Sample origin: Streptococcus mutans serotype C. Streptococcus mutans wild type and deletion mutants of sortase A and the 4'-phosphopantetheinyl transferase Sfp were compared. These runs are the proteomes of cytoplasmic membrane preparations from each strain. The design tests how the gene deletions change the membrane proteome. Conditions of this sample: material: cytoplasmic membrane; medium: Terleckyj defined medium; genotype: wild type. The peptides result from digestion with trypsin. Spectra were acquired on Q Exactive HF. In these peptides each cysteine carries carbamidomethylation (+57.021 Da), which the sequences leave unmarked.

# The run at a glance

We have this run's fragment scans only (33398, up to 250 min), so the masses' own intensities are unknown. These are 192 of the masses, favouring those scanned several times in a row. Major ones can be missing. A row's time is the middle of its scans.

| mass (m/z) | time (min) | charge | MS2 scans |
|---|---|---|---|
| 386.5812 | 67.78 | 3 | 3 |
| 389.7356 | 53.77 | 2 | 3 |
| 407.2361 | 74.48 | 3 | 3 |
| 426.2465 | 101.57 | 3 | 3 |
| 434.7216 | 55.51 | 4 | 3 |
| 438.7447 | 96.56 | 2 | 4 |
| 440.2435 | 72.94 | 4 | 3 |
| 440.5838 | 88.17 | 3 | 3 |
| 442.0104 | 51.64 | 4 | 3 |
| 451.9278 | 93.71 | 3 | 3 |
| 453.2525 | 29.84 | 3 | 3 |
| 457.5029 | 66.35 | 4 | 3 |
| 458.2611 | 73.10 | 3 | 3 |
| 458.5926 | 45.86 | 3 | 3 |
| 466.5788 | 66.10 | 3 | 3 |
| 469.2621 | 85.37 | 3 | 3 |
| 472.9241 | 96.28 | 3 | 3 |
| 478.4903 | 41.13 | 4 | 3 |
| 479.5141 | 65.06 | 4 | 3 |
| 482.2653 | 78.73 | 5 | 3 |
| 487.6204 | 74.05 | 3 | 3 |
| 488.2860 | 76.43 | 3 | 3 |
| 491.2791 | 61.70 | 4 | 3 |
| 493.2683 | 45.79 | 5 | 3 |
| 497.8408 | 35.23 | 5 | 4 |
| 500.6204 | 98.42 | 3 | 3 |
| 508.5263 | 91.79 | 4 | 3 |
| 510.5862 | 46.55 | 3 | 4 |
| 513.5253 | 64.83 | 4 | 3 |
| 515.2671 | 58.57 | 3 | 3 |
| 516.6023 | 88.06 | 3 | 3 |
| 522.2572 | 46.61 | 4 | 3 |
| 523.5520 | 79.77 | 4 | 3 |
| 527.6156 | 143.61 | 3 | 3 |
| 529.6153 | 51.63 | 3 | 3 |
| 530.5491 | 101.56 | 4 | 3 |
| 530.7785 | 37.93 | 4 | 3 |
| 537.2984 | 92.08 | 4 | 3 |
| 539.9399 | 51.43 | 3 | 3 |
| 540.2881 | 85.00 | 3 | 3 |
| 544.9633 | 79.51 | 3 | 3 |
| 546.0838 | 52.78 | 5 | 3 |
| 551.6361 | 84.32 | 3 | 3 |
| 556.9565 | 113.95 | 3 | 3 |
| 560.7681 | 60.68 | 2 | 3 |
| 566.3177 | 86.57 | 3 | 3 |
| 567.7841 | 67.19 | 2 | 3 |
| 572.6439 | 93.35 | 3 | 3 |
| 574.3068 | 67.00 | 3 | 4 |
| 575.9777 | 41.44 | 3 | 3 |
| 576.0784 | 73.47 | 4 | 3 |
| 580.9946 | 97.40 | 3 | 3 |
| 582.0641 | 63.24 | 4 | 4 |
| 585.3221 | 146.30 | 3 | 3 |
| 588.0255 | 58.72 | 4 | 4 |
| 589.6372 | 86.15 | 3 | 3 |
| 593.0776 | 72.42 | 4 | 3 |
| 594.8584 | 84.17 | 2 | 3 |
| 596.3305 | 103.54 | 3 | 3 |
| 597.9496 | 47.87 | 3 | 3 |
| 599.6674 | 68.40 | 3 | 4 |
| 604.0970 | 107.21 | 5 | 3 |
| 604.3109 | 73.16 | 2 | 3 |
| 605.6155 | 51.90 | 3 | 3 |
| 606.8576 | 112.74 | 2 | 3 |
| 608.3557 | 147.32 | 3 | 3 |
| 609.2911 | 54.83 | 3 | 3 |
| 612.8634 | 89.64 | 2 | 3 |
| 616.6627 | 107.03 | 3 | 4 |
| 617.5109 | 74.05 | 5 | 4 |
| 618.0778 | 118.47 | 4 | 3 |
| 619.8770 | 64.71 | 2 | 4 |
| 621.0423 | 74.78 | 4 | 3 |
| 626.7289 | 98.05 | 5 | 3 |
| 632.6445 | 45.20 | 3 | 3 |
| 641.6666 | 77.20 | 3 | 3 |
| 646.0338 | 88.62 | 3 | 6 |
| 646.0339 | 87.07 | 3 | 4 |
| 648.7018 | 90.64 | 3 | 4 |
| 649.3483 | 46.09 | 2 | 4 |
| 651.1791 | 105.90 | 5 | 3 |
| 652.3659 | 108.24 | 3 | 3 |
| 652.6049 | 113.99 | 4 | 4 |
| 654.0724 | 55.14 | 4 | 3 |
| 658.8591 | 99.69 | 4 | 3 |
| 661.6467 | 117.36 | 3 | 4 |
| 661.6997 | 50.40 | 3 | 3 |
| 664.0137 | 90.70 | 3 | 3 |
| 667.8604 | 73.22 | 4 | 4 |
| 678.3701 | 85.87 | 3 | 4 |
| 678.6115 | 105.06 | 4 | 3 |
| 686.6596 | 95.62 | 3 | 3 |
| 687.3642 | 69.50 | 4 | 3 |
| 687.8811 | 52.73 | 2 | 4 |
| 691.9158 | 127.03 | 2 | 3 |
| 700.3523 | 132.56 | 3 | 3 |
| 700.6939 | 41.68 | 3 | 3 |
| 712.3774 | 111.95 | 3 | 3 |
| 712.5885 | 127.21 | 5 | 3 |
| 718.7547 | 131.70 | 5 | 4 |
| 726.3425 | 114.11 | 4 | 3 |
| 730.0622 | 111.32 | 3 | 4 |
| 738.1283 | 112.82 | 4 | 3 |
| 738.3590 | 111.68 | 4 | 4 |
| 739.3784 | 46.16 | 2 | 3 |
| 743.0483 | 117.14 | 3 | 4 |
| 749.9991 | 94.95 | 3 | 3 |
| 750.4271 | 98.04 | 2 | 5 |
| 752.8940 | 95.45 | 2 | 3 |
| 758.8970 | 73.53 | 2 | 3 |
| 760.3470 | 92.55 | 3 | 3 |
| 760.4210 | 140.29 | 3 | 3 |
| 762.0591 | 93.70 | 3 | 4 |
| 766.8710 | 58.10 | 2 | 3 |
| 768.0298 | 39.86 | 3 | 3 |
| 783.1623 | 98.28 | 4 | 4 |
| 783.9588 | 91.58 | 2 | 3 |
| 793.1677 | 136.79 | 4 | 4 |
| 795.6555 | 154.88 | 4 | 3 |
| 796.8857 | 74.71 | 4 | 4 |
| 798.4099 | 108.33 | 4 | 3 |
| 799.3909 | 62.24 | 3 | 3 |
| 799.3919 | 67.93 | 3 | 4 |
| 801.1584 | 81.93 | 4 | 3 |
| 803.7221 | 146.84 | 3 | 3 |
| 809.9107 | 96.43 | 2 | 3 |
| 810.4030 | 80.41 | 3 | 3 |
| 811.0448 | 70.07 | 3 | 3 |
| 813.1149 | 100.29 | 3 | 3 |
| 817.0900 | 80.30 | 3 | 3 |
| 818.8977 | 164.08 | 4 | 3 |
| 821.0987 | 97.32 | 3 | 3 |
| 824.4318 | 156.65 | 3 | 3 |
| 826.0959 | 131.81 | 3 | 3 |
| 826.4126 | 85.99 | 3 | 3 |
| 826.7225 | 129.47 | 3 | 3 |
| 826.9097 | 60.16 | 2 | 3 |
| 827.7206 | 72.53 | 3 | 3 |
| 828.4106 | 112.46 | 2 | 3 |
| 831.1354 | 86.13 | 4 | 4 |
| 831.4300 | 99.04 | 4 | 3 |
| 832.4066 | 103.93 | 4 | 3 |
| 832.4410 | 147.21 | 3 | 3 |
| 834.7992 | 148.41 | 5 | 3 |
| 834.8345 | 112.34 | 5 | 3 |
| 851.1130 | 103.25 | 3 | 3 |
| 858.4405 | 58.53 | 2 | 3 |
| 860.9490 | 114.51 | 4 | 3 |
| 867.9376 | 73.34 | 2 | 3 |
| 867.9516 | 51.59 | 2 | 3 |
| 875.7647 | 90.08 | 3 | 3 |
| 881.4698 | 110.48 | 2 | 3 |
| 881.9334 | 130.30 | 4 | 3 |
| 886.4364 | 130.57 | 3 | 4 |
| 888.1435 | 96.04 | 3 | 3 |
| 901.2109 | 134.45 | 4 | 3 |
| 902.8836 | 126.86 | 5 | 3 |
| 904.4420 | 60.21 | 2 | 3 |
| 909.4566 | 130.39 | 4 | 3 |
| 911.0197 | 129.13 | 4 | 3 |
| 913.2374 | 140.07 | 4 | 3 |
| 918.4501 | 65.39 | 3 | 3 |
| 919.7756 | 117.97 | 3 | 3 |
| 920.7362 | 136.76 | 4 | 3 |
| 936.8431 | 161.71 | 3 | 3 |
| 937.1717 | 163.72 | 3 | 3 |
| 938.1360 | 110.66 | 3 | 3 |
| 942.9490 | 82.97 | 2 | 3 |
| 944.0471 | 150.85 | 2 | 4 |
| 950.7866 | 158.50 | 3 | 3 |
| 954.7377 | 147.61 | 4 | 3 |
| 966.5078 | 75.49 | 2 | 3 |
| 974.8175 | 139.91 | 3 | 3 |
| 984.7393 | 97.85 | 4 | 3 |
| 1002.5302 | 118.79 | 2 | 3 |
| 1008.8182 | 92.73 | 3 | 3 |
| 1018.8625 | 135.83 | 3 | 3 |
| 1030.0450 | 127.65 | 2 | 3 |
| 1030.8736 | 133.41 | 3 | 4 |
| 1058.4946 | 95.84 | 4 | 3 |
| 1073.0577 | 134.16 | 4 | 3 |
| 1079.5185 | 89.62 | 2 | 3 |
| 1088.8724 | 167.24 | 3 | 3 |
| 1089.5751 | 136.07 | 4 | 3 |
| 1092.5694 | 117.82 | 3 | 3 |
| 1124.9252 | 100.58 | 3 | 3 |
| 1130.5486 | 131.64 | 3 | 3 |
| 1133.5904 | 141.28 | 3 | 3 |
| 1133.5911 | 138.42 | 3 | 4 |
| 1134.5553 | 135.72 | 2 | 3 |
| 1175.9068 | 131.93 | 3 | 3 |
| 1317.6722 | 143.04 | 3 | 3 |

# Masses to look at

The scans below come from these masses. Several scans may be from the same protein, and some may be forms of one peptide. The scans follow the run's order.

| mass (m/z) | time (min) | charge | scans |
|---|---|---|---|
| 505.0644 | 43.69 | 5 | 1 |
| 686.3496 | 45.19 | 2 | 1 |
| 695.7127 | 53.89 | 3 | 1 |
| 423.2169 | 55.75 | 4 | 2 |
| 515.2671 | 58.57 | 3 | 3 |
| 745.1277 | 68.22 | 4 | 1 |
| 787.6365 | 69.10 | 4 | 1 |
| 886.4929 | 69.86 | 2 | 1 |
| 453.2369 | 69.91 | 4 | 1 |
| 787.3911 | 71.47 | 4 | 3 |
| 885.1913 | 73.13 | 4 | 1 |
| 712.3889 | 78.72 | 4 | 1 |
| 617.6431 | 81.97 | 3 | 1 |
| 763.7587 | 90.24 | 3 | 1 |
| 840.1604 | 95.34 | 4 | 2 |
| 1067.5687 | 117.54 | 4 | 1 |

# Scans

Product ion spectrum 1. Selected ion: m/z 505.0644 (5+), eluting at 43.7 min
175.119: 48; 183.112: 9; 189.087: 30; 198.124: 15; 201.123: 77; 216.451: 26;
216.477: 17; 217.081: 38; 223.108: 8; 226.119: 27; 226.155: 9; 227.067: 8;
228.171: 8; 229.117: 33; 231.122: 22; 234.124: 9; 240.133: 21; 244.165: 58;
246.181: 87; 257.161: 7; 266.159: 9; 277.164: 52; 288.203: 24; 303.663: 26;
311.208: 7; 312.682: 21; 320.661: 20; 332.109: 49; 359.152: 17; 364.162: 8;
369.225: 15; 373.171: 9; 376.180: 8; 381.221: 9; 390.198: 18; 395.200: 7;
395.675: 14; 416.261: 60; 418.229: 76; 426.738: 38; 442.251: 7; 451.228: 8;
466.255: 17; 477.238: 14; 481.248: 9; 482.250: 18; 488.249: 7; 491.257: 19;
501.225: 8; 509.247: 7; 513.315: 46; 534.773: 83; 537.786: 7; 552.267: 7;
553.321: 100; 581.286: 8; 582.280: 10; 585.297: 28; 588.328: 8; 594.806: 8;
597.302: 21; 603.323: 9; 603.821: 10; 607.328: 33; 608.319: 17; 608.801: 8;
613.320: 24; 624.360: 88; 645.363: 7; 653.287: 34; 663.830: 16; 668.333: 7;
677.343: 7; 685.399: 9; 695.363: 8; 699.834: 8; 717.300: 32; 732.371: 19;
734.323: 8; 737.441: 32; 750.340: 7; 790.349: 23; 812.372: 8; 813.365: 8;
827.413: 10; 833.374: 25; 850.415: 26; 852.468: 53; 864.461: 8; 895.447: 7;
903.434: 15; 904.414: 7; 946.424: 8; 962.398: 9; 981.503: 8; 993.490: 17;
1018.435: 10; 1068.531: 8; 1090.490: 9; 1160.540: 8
Candidates, best first:
1. KHENNQVKLNFTSEDLAHQIR	firm, 99%
Protein: Amino acid ABC transporter substrate-binding protein (IGS65_008915, A0AAX1K2E1)
Matched peaks:
175.12  y1
189.09  int TS
201.12  int DL-CO
217.08  int SE
228.17  int VK
229.12  int DL
266.16  b2
277.16  y4^2
288.20  y2
312.68  y5^2
332.11  int SED
369.23  y6^2
376.18  b6^2
395.20  b3
416.26  y3
418.23  y7-NH3^2
426.74  y7^2
481.25  b8-NH3^2
482.25  y8-H2O^2
491.26  y8^2
509.25  b4
534.77  y9^2
537.79  b9-NH3^2
553.32  y4
585.30  y10^2
594.81  b10-NH3^2
603.32  b10^2
603.82  b10^2 iso1
607.33  y5-NH3
624.36  y5
668.33  b11-NH3^2
734.32  b6-NH3
737.44  y6
850.42  b7
852.47  y7
981.50  y8
1068.53  y9

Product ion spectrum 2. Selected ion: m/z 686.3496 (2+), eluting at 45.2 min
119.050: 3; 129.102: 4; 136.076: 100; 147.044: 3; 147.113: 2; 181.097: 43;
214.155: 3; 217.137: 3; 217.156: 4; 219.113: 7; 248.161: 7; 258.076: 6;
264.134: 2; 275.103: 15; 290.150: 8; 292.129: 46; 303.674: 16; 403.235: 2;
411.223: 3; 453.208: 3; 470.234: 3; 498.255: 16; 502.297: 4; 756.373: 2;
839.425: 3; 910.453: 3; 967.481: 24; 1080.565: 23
Candidates, best first:
1. YQIGANNISYTK	firm, 99%
Protein: Amino acid ABC transporter substrate-binding protein (IGS65_008915, A0AAX1K2E1)
Matched peaks:
129.10  y1-H2O
136.08  Imm-Y
147.11  y1
248.16  y2
264.13  a2
275.10  b2-NH3
292.13  b2
411.22  y3
498.26  y4
839.43  y7
910.45  y8
967.48  y9
1080.57  y10

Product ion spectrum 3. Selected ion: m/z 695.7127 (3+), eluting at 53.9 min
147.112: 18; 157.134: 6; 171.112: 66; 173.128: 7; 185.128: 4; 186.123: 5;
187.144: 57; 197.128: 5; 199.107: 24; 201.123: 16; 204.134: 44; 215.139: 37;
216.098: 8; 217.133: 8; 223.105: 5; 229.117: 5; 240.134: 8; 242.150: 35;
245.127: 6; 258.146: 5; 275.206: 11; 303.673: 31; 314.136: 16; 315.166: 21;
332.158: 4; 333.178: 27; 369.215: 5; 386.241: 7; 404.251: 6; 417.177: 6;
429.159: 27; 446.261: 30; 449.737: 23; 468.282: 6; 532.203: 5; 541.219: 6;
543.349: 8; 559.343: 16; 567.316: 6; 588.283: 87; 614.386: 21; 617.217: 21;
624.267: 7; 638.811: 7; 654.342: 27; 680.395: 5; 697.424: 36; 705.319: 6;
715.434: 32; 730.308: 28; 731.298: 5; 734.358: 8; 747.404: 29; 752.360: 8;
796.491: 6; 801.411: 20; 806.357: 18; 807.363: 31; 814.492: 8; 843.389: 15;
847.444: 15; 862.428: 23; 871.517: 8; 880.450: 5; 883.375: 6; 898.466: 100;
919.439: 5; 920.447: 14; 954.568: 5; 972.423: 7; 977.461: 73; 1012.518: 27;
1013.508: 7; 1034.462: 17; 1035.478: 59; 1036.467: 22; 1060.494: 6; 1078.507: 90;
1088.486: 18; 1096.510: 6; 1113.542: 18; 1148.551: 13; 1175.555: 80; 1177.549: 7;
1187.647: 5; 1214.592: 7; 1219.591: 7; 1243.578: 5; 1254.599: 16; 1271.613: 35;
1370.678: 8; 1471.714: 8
Candidates, best first:
1. KTVTLATVGTTNPFSYEKK	firm, 99%
Protein: Amino acid ABC transporter substrate-binding protein (IGS65_008915, A0AAX1K2E1)
Matched peaks:
147.11  y1
240.13  int TVG-H2O
258.15  int TVG
275.21  y2
332.16  int PFS
386.24  y3-H2O
404.25  y3
449.74  y7^2
543.35  b5
567.32  y4
614.39  b6
624.27  int PFSYE
654.34  y5
697.42  b7-H2O
715.43  b7
752.36  int PFSYEK
796.49  b8-H2O
801.41  y6
814.49  b8
871.52  b9
880.45  y7-H2O
898.47  y7
954.57  b10-H2O
1012.52  y8
1096.51  y9-NH3
1113.54  y9
1187.65  b12
1214.59  y10
1254.60  y11-NH3
1271.61  y11
1370.68  y12
1471.71  y13
Probable second peptide in the scan: ITPTDDGMIIEGK, 2+, precursor 695.35. Ions: y2 204.13, b2 215.14, y3 333.18, y4 446.26, y5 559.34, y7 747.40, y8 862.43, y9 977.46, y10 1078.51, y11 1175.56, b12 1243.58

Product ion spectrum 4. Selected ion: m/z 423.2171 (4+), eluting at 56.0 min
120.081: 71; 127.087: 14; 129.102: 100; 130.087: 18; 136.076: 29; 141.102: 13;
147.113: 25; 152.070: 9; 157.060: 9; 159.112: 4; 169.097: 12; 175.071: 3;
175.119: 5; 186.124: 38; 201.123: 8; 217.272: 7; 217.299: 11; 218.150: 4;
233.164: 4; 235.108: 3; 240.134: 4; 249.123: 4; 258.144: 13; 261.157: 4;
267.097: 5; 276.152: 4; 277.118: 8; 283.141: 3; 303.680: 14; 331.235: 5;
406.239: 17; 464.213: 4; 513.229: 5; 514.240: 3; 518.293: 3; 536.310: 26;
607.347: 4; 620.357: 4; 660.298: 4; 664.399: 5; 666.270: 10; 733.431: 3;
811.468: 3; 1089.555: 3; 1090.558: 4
Candidates, best first:
1. NVSDGKYDFKIFEK	good, 90%
Protein: Amino acid ABC transporter substrate-binding protein (IGS65_008915, A0AAX1K2E1)
Matched peaks:
120.08  Imm-F
129.10  y1-H2O
130.09  y1-NH3
136.08  Imm-Y
147.11  y1
186.12  a2
233.16  int IF-CO
249.12  int FE-CO
258.14  y2-H2O
261.16  int IF
276.15  y2
277.12  int FE
283.14  b3-H2O
406.24  y6^2
464.21  int DGKY
518.29  y4-H2O
536.31  y4
664.40  y5
811.47  y6
1089.56  y8
1090.56  y8 iso1

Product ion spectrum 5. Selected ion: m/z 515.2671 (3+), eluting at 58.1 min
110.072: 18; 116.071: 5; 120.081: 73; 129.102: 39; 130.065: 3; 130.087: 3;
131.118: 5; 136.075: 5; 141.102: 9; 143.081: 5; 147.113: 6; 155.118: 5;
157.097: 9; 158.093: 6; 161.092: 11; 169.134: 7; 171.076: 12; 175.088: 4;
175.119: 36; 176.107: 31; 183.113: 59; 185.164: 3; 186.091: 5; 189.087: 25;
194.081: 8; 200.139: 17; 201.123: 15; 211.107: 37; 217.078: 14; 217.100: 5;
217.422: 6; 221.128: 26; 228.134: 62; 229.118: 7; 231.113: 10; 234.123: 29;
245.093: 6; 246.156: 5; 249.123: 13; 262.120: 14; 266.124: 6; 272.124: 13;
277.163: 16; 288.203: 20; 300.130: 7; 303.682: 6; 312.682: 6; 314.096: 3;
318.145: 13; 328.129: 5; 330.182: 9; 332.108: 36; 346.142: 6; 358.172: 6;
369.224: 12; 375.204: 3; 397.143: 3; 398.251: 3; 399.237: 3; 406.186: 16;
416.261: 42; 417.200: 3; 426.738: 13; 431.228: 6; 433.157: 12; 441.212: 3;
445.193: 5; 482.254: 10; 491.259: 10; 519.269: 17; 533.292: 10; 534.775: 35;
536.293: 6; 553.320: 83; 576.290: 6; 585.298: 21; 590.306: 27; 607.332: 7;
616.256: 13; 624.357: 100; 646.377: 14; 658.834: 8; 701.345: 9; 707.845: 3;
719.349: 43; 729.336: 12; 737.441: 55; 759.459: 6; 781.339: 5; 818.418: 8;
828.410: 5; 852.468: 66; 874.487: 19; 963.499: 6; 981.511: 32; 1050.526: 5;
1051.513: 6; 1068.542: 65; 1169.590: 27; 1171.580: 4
Relative to scan 1, the neutral mass is about 977.51 Da lighter. Shared peaks include that scan's y6^2, y7, y7^2, y8, y8^2, y9, y9^2 and y10^2.
Candidates, best first:
1. LNFTSEDLAHQIR	firm, 99%
Protein: Amino acid ABC transporter substrate-binding protein (IGS65_008915, A0AAX1K2E1)
Matched peaks:
110.07  Imm-H
120.08  Imm-F
158.09  y1-NH3
161.09  int TS-CO
171.08  int TS-H2O
175.12  y1
189.09  int TS
200.14  a2
201.12  int DL-CO
211.11  b2-NH3
221.13  int FT-CO
228.13  b2
229.12  int DL
231.11  int FT-H2O
234.12  int NF-CO
249.12  int FT
262.12  int NF
266.12  int HQ
277.16  y4^2
288.20  y2
312.68  y5^2
314.10  int SED-H2O
332.11  int SED
358.17  b3-NH3
369.22  y6^2
375.20  b3
398.25  y3-H2O
399.24  y3-NH3
416.26  y3
426.74  y7^2
433.16  int TSED
445.19  int SEDL
482.25  y8-H2O^2
491.26  y8^2
534.78  y9^2
536.29  y4-NH3
553.32  y4
576.29  y10-H2O^2
585.30  y10^2
607.33  y5-NH3
624.36  y5
658.83  y11^2
737.44  y6
852.47  y7
963.50  y8-H2O
981.51  y8
1050.53  y9-H2O
1051.51  y9-NH3
1068.54  y9
1169.59  y10
Probable second peptide in the scan: GKDDAELVEALCAR, 3+, precursor 516.25. Ions: y2 246.16, y3 406.19, y4 519.27, y5 590.31, b6 616.26, y6 719.35, b7 729.34, y7 818.42, b8 828.41

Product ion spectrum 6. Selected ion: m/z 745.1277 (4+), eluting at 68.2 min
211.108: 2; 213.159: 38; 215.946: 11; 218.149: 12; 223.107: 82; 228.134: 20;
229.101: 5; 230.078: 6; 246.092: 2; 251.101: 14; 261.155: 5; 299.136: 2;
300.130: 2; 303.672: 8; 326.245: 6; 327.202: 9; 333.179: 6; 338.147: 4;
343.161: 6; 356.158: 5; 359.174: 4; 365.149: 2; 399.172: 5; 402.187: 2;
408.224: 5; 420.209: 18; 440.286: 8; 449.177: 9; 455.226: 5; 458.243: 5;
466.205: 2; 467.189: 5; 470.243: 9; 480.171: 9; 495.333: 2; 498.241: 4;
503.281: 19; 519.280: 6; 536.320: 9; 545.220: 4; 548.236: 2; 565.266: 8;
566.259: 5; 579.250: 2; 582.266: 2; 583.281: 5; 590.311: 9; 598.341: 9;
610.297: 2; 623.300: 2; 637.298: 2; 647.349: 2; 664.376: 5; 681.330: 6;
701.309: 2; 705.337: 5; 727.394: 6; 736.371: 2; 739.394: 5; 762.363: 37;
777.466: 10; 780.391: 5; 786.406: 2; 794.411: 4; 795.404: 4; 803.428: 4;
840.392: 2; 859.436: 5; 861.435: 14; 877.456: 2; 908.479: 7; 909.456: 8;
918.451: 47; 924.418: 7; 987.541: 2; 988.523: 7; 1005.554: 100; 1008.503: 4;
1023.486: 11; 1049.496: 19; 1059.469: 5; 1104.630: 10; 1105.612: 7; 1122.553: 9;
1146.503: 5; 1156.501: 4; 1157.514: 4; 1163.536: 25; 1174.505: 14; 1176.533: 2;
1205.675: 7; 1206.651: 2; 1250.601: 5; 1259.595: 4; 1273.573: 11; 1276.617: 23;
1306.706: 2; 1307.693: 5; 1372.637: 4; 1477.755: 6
Candidates, best first:
1. SYNDIAGHSTQVVQGNTTVPMLQKFNK	firm, 99%
Protein: Amino acid ABC transporter substrate-binding protein (IGS65_008915, A0AAX1K2E1)
Matched peaks:
223.11  a2
228.13  int QV
229.10  int PM
230.08  int ND
251.10  b2
261.16  y2
300.13  int QGN
327.20  int QVV
343.16  int NDI
365.15  b3
408.22  y3
470.24  int PMLQ
480.17  b4
503.28  y8^2
536.32  y4
579.25  b11-NH3^2
598.34  int PMLQK
637.30  b12^2
647.35  y5-NH3
664.38  y5
739.39  y13^2
777.47  y6
794.41  y14-H2O^2
803.43  y14^2
988.52  y8-NH3
1005.55  y8
1104.63  y9
1156.50  b11-H2O
1157.51  b11-H2O iso1
1174.51  b11
1205.68  y10
1273.57  b12
1276.62  b24-H2O^2
1306.71  y11
1372.64  b13
1477.76  y13

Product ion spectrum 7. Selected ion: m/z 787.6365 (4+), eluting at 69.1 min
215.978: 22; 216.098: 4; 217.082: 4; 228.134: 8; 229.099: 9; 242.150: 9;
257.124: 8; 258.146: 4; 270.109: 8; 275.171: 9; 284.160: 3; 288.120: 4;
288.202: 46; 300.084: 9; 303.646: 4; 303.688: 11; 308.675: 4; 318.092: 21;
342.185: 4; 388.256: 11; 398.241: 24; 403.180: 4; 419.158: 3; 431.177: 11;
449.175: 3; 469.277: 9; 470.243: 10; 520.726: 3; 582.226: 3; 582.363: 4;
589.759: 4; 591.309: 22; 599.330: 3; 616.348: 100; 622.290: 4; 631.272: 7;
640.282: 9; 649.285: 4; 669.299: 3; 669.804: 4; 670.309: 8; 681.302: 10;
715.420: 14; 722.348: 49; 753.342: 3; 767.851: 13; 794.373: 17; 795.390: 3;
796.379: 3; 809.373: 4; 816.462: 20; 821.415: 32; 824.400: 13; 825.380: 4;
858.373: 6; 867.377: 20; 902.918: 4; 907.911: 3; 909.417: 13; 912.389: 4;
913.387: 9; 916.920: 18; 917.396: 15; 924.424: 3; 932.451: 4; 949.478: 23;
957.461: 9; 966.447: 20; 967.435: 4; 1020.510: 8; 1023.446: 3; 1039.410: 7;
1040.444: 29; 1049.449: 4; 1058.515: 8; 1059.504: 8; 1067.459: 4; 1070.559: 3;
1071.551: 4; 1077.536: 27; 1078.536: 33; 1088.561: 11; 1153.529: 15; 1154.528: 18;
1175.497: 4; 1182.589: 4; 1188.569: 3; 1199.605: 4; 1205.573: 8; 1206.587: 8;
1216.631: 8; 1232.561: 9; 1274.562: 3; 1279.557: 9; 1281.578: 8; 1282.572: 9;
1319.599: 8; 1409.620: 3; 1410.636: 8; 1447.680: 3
Candidates, best first:
1. DSDIKSYN[+0.9840]DIAGHSTQVVQGNTTVPMLQK	fair, 80%
2. DSDIKSYNDIAGHSTQ[+0.9840]VVQGNTTVPMLQK	speculative, 10%
The peaks do not settle the modification site.
Protein: Amino acid ABC transporter substrate-binding protein (IGS65_008915, A0AAX1K2E1)
Matched peaks for the leading candidate:
242.15  int IAG
258.15  y2-NH3
275.17  y2
300.08  b3-H2O
308.68  y5^2
318.09  b3
342.19  int PML
388.26  y3
403.18  a4
431.18  b4
470.24  int PMLQ
599.33  y5-NH3
616.35  y5
715.42  y6
809.37  b7
816.46  y7
858.37  b16-H2O^2
867.38  b16^2
907.91  b17-H2O^2
916.92  b17^2
957.46  b18-H2O^2
966.45  b18^2
1039.41  b9
1070.56  y10-H2O
1071.55  y10-NH3
1088.56  y10
1199.61  y11-NH3
1216.63  y11

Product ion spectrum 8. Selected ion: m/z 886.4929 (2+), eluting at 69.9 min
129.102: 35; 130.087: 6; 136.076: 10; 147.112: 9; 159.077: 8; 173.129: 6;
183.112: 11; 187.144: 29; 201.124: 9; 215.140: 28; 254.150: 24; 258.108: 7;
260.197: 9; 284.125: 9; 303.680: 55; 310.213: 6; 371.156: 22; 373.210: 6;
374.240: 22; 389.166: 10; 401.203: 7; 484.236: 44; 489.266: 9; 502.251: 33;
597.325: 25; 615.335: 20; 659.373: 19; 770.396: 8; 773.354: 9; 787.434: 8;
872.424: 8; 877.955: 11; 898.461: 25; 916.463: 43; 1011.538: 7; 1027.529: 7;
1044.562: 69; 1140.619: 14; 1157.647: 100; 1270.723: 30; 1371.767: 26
Candidates, best first:
1. ISAETIIKEQGLDNLK	firm, 99%
Protein: Amino acid ABC transporter substrate-binding protein (IGS65_008915, A0AAX1K2E1)
Matched peaks:
129.10  y1-H2O
130.09  y1-NH3
147.11  y1
159.08  int SA
173.13  a2
183.11  b2-H2O
187.14  int TI-CO
201.12  b2
215.14  int TI
254.15  b3-H2O
258.11  int EQ
260.20  y2
373.21  a4
374.24  y3
389.17  int SAET
401.20  b4
484.24  b5-H2O
489.27  y4
502.25  b5
597.33  b6-H2O
615.34  b6
659.37  y6
770.40  y7-NH3
787.43  y7
898.46  y8-H2O
916.46  y8
1027.53  y9-NH3
1044.56  y9
1140.62  y10-NH3
1157.65  y10
1270.72  y11

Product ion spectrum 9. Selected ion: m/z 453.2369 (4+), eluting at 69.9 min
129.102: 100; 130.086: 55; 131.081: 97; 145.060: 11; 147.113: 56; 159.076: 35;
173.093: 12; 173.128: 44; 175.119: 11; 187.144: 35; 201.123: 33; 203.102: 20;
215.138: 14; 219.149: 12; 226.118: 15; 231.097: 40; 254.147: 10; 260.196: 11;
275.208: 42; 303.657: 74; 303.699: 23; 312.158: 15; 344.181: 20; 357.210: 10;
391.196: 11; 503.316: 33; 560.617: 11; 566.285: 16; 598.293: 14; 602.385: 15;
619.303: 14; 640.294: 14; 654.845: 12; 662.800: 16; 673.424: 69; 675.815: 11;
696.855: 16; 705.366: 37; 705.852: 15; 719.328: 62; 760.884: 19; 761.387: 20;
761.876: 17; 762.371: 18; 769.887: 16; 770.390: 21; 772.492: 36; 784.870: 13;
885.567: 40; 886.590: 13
Compared with scan 8, this peptide measures about 37.95 Da heavier. Shared peaks include scan 8's b2, y1 and y2.
Candidates, best first:
1. ISAETIIKEQGLDNLK plus a calcium ion in place of two protons (+37.947 Da), site not determined	good, 90%
Protein: Amino acid ABC transporter substrate-binding protein (IGS65_008915, A0AAX1K2E1)
Matched peaks:
129.10  y1-H2O
130.09  y1-NH3
147.11  y1
173.13  a2
201.12  b2
254.15  b3-H2O
260.20  y2
344.18  int ETI
357.21  y3-NH3
566.29  y15^3
598.29  y10^2
640.29  y5
654.85  y11^2
696.86  y12-NH3^2
705.37  y12^2
760.88  y13-H2O^2
761.39  y13-NH3^2
769.89  y13^2
770.39  y13^2 iso1

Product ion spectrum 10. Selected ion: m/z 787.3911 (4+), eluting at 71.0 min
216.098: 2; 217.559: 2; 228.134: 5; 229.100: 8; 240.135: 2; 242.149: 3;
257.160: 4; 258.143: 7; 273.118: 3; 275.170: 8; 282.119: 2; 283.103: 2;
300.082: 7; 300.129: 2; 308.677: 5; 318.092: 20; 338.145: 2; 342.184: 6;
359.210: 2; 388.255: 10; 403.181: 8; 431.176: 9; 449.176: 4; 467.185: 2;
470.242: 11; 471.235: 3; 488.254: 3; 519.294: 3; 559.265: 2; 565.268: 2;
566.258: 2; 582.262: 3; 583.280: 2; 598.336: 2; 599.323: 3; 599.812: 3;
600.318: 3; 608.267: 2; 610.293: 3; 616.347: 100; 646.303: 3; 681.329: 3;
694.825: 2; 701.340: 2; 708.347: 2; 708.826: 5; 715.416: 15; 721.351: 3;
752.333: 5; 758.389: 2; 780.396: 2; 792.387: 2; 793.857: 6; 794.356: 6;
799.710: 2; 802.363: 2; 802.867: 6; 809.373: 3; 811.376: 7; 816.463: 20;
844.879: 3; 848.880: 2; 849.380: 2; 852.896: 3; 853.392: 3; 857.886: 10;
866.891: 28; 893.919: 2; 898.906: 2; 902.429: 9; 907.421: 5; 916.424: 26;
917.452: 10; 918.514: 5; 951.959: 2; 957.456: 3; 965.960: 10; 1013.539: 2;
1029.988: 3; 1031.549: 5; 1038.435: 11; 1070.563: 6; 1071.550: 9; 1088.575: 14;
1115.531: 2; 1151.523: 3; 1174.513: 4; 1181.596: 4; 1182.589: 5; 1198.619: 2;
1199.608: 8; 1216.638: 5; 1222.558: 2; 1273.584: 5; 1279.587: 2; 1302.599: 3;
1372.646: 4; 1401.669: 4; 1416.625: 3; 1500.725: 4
Candidates, best first:
1. DSDIKSYNDIAGHSTQVVQGNTTVPMLQK	firm, 99%
Protein: Amino acid ABC transporter substrate-binding protein (IGS65_008915, A0AAX1K2E1)
Matched peaks:
216.10  int NT
228.13  int QV
229.10  int PM
242.15  int LQ
257.16  y2-H2O
258.14  y2-NH3
273.12  int GNT
275.17  y2
282.12  int GHS
300.08  b3-H2O
300.13  int QGN
308.68  y5^2
318.09  b3
342.18  int PML
388.26  y3
403.18  a4
431.18  b4
470.24  int PMLQ
519.29  y4
559.27  b5
599.32  y5-NH3
599.81  y11-H2O^2
600.32  y11-H2O^2 iso1
616.35  y5
646.30  b6
708.83  b13^2
715.42  y6
752.33  b14^2
793.86  b15-H2O^2
794.36  b15-NH3^2
802.87  b15^2
809.37  b7
811.38  b23^3
816.46  y7
857.89  b16-H2O^2
866.89  b16^2
907.42  b17-H2O^2
916.42  b17^2
957.46  b18-NH3^2
965.96  b18^2
1013.54  y9-H2O
1029.99  b19^2
1031.55  y9
1038.44  b9
1070.56  y10-H2O
1071.55  y10-NH3
1088.58  y10
1115.53  b21^2
1151.52  b10
1198.62  y11-H2O
1199.61  y11-NH3
1216.64  y11
1222.56  b11
1279.59  b12
1416.63  b13
1500.73  b28^2

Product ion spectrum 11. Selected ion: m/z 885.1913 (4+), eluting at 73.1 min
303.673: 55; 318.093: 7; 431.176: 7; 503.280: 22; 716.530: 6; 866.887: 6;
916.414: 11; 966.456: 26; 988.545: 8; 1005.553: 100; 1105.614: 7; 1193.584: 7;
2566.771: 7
Candidates, best first:
1. DSDIKSYNDIAGHSTQVVQGNTTVPMLQKFNK isolated at M+2	speculative, 30%
2. DSDIKSYNDIAGHSTQVVQGN[+0.9840]TTVPMLQKFNK isolated at M+1	speculative, 10%
3. DSDIKSYN[+0.9840]DIAGHSTQVVQGNTTVPMLQKFNK isolated at M+1	speculative, 10%
The extra dalton could be deamidation or an isotope peak.
Protein: Amino acid ABC transporter substrate-binding protein (IGS65_008915, A0AAX1K2E1), if the peptide is right
Matched peaks for the leading candidate:
318.09  b3
431.18  b4
503.28  y8^2
866.89  b16^2
916.41  b17^2
1005.55  y8

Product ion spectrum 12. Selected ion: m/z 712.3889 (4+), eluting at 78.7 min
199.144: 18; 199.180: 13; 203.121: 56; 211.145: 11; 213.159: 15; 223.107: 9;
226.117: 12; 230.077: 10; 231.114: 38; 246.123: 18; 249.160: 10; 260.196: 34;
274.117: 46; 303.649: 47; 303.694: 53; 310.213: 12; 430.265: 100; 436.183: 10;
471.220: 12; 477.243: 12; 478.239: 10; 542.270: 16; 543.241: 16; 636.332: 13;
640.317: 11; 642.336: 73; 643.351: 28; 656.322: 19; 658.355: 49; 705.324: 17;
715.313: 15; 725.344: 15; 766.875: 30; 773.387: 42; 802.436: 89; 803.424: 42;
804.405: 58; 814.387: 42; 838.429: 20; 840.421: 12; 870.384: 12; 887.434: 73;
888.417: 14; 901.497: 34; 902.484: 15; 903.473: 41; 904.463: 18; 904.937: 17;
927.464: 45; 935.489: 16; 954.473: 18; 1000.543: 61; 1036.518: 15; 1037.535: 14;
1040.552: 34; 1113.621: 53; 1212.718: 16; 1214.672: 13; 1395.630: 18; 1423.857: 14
Candidates, best first:
1. ANKYLYSNPTASNPLVLVVPKDSDIK	good, 90%
Protein: Amino acid ABC transporter substrate-binding protein (IGS65_008915, A0AAX1K2E1)
Matched peaks:
260.20  y2
477.24  b4
802.44  y7
840.42  b7
901.50  y8
954.47  b8
1212.72  y11
Probable second peptide in the scan: LQHYYVVYGSQNNQLIIGDPDPSVK, 4+, precursor 712.61. Ions: y4 430.27, b4 542.27, b6 804.41, b7 903.47

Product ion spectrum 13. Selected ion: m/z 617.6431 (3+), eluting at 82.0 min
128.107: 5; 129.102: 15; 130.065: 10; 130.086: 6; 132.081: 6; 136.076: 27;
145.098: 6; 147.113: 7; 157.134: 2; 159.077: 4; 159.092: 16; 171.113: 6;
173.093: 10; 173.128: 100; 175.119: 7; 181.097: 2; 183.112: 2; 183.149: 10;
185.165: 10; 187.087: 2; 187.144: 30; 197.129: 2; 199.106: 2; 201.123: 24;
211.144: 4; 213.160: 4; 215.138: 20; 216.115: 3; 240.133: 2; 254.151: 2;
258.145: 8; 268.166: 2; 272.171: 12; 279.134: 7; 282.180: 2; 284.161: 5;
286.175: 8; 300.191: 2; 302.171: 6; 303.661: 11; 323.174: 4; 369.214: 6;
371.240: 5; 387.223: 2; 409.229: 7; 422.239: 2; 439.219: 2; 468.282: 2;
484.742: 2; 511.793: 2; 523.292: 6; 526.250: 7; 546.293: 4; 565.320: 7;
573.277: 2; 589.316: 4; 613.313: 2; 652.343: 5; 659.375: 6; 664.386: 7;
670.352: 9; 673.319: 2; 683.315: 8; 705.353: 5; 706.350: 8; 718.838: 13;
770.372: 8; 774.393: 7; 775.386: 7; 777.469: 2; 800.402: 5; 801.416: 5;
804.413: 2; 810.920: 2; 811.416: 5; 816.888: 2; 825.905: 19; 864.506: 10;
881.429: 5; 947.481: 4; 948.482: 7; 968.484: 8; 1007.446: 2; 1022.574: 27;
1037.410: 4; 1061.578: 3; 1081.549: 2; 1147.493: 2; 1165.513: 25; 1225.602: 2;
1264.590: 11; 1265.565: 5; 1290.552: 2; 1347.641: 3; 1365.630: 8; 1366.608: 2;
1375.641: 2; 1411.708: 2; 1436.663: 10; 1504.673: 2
Candidates, best first: no confident match

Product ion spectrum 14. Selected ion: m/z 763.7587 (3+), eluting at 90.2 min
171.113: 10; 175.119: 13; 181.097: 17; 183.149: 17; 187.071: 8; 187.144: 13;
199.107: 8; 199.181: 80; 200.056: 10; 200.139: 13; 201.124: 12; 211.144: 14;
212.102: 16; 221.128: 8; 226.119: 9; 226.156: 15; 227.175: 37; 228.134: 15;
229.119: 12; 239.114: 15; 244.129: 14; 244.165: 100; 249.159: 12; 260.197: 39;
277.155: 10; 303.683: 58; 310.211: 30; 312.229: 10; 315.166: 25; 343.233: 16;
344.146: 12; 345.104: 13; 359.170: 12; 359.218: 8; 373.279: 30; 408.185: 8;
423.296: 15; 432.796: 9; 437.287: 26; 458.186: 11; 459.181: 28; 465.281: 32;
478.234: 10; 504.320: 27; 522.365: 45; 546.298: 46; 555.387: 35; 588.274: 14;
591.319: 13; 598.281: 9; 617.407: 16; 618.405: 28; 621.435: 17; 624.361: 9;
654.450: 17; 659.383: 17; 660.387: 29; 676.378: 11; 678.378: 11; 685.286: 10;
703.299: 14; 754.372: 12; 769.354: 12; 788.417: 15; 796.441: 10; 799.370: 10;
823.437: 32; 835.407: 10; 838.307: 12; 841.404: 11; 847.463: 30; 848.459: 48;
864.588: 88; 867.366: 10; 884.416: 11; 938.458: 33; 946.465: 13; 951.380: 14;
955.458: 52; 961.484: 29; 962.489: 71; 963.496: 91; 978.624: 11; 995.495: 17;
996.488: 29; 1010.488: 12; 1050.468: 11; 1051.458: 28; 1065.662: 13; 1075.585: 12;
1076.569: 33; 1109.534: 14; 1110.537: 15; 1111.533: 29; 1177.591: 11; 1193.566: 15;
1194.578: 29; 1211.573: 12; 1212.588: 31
Candidates, best first:
1. AN[+0.9840]KYLYSNPTASNPLVLVVPK	firm, 98%
Protein: Amino acid ABC transporter substrate-binding protein (IGS65_008915, A0AAX1K2E1)
Matched peaks:
187.07  b2
226.16  y2-H2O
244.17  y2
310.21  int PLV
312.23  int VLV
315.17  b3
343.23  y3
423.30  int PLVL
432.80  y8^2
478.23  b4
522.37  int PLVLV
555.39  y5
591.32  b5
621.44  int PLVLVV
654.45  y6
659.38  y13-NH3^2
754.37  b6
841.40  b7
864.59  y8
955.46  b8
978.62  y9
1065.66  y10

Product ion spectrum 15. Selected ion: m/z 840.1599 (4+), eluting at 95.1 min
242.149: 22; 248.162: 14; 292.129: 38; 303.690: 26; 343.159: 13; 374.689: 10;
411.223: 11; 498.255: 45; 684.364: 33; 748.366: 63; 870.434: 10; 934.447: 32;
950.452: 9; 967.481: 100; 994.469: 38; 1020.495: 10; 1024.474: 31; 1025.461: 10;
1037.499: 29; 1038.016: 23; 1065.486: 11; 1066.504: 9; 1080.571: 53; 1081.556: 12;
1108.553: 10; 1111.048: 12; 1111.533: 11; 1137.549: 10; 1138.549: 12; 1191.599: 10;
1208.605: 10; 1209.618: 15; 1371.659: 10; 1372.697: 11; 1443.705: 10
Against scan 2, this peptide measures about 1985.93 Da heavier. The peaks in common include that scan's b2, y2, y3, y4, y9 and y10.
Candidates, best first:
1. YQKTEWTSIFSGLDSDKYQIGANNISYTK	good, 90%
Protein: Amino acid ABC transporter substrate-binding protein (IGS65_008915, A0AAX1K2E1)
Matched peaks:
242.15  int QI
248.16  y2
292.13  b2
411.22  y3
498.26  y4
950.45  y9-NH3
967.48  y9
1024.47  b8
1037.50  y19^2
1066.50  b18-H2O^2
1080.57  y10
1111.05  y20^2
1137.55  b9
1138.55  b9 iso1
1191.60  y11-NH3
1208.61  y11
1371.66  b11

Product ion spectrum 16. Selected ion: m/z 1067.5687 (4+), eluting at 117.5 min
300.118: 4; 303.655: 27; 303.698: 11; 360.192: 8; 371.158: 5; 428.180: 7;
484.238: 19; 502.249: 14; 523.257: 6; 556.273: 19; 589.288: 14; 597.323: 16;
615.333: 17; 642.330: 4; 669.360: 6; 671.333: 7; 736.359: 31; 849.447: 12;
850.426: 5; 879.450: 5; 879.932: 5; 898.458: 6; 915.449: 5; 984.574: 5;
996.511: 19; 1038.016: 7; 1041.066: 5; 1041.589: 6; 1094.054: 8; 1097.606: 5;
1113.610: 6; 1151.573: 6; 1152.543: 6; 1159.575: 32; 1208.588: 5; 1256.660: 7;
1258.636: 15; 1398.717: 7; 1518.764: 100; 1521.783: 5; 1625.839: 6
Candidates, best first:
1. ISAETIIKEQGLDNLKVIDLPSDQKPYVYFIFAQDQK	good, 90%
Protein: Amino acid ABC transporter substrate-binding protein (IGS65_008915, A0AAX1K2E1)
Matched peaks:
300.12  int PSD
360.19  int PYV
484.24  b5-H2O
502.25  b5
556.27  int PSDQK
589.29  y5
597.32  b6-H2O
615.33  b6
736.36  y6
849.45  y7
879.45  y14-NH3^2
996.51  y8
1041.07  b19^2
1094.05  y18^2
1097.61  b20^2
1113.61  b10
1151.57  y19^2
1159.58  y9
1258.64  y10
1518.76  y12

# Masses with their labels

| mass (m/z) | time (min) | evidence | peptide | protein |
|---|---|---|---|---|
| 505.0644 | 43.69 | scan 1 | KHENNQVKLNFTSEDLAHQIR | Amino acid ABC transporter substrate-binding protein (A0AAX1K2E1) |
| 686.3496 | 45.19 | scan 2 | YQIGANNISYTK | Amino acid ABC transporter substrate-binding protein (A0AAX1K2E1) |
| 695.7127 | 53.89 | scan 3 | KTVTLATVGTTNPFSYEKK | Amino acid ABC transporter substrate-binding protein (A0AAX1K2E1) |
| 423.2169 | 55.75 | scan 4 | NVSDGKYDFKIFEK | Amino acid ABC transporter substrate-binding protein (A0AAX1K2E1) |
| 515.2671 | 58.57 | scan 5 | LNFTSEDLAHQIR | Amino acid ABC transporter substrate-binding protein (A0AAX1K2E1) |
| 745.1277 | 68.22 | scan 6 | SYNDIAGHSTQVVQGNTTVPMLQKFNK | Amino acid ABC transporter substrate-binding protein (A0AAX1K2E1) |
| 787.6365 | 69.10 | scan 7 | DSDIKSYN[+0.9840]DIAGHSTQVVQGNTTVPMLQK (site uncertain) | Amino acid ABC transporter substrate-binding protein (A0AAX1K2E1) |
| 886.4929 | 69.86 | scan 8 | ISAETIIKEQGLDNLK | Amino acid ABC transporter substrate-binding protein (A0AAX1K2E1) |
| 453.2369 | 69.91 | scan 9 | ISAETIIKEQGLDNLK with a calcium ion in place of two protons (+37.947 Da) (unlocalised) | Amino acid ABC transporter substrate-binding protein (A0AAX1K2E1) |
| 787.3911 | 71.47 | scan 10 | DSDIKSYNDIAGHSTQVVQGNTTVPMLQK | Amino acid ABC transporter substrate-binding protein (A0AAX1K2E1) |
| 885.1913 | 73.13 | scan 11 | DSDIKSYNDIAGHSTQVVQGNTTVPMLQKFNK isolated at M+2 (only a guess) | Amino acid ABC transporter substrate-binding protein (A0AAX1K2E1), if the peptide is right |
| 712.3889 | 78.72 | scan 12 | ANKYLYSNPTASNPLVLVVPKDSDIK | Amino acid ABC transporter substrate-binding protein (A0AAX1K2E1) |
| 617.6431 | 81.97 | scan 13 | unknown | - |
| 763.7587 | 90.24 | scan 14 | AN[+0.9840]KYLYSNPTASNPLVLVVPK | Amino acid ABC transporter substrate-binding protein (A0AAX1K2E1) |
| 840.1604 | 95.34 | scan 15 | YQKTEWTSIFSGLDSDKYQIGANNISYTK | Amino acid ABC transporter substrate-binding protein (A0AAX1K2E1) |
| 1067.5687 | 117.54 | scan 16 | ISAETIIKEQGLDNLKVIDLPSDQKPYVYFIFAQDQK | Amino acid ABC transporter substrate-binding protein (A0AAX1K2E1) |

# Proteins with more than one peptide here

- Scans 1, 2, 3, 4, 5, 6, 7, 8, 9, 10, 12, 14, 15 and 16: 12 peptides of Amino acid ABC transporter substrate-binding protein (IGS65_008915, A0AAX1K2E1). These scans cover residues 30-48, 73-101 and 104-228 of its 267 residues. Scan 11 may belong here too.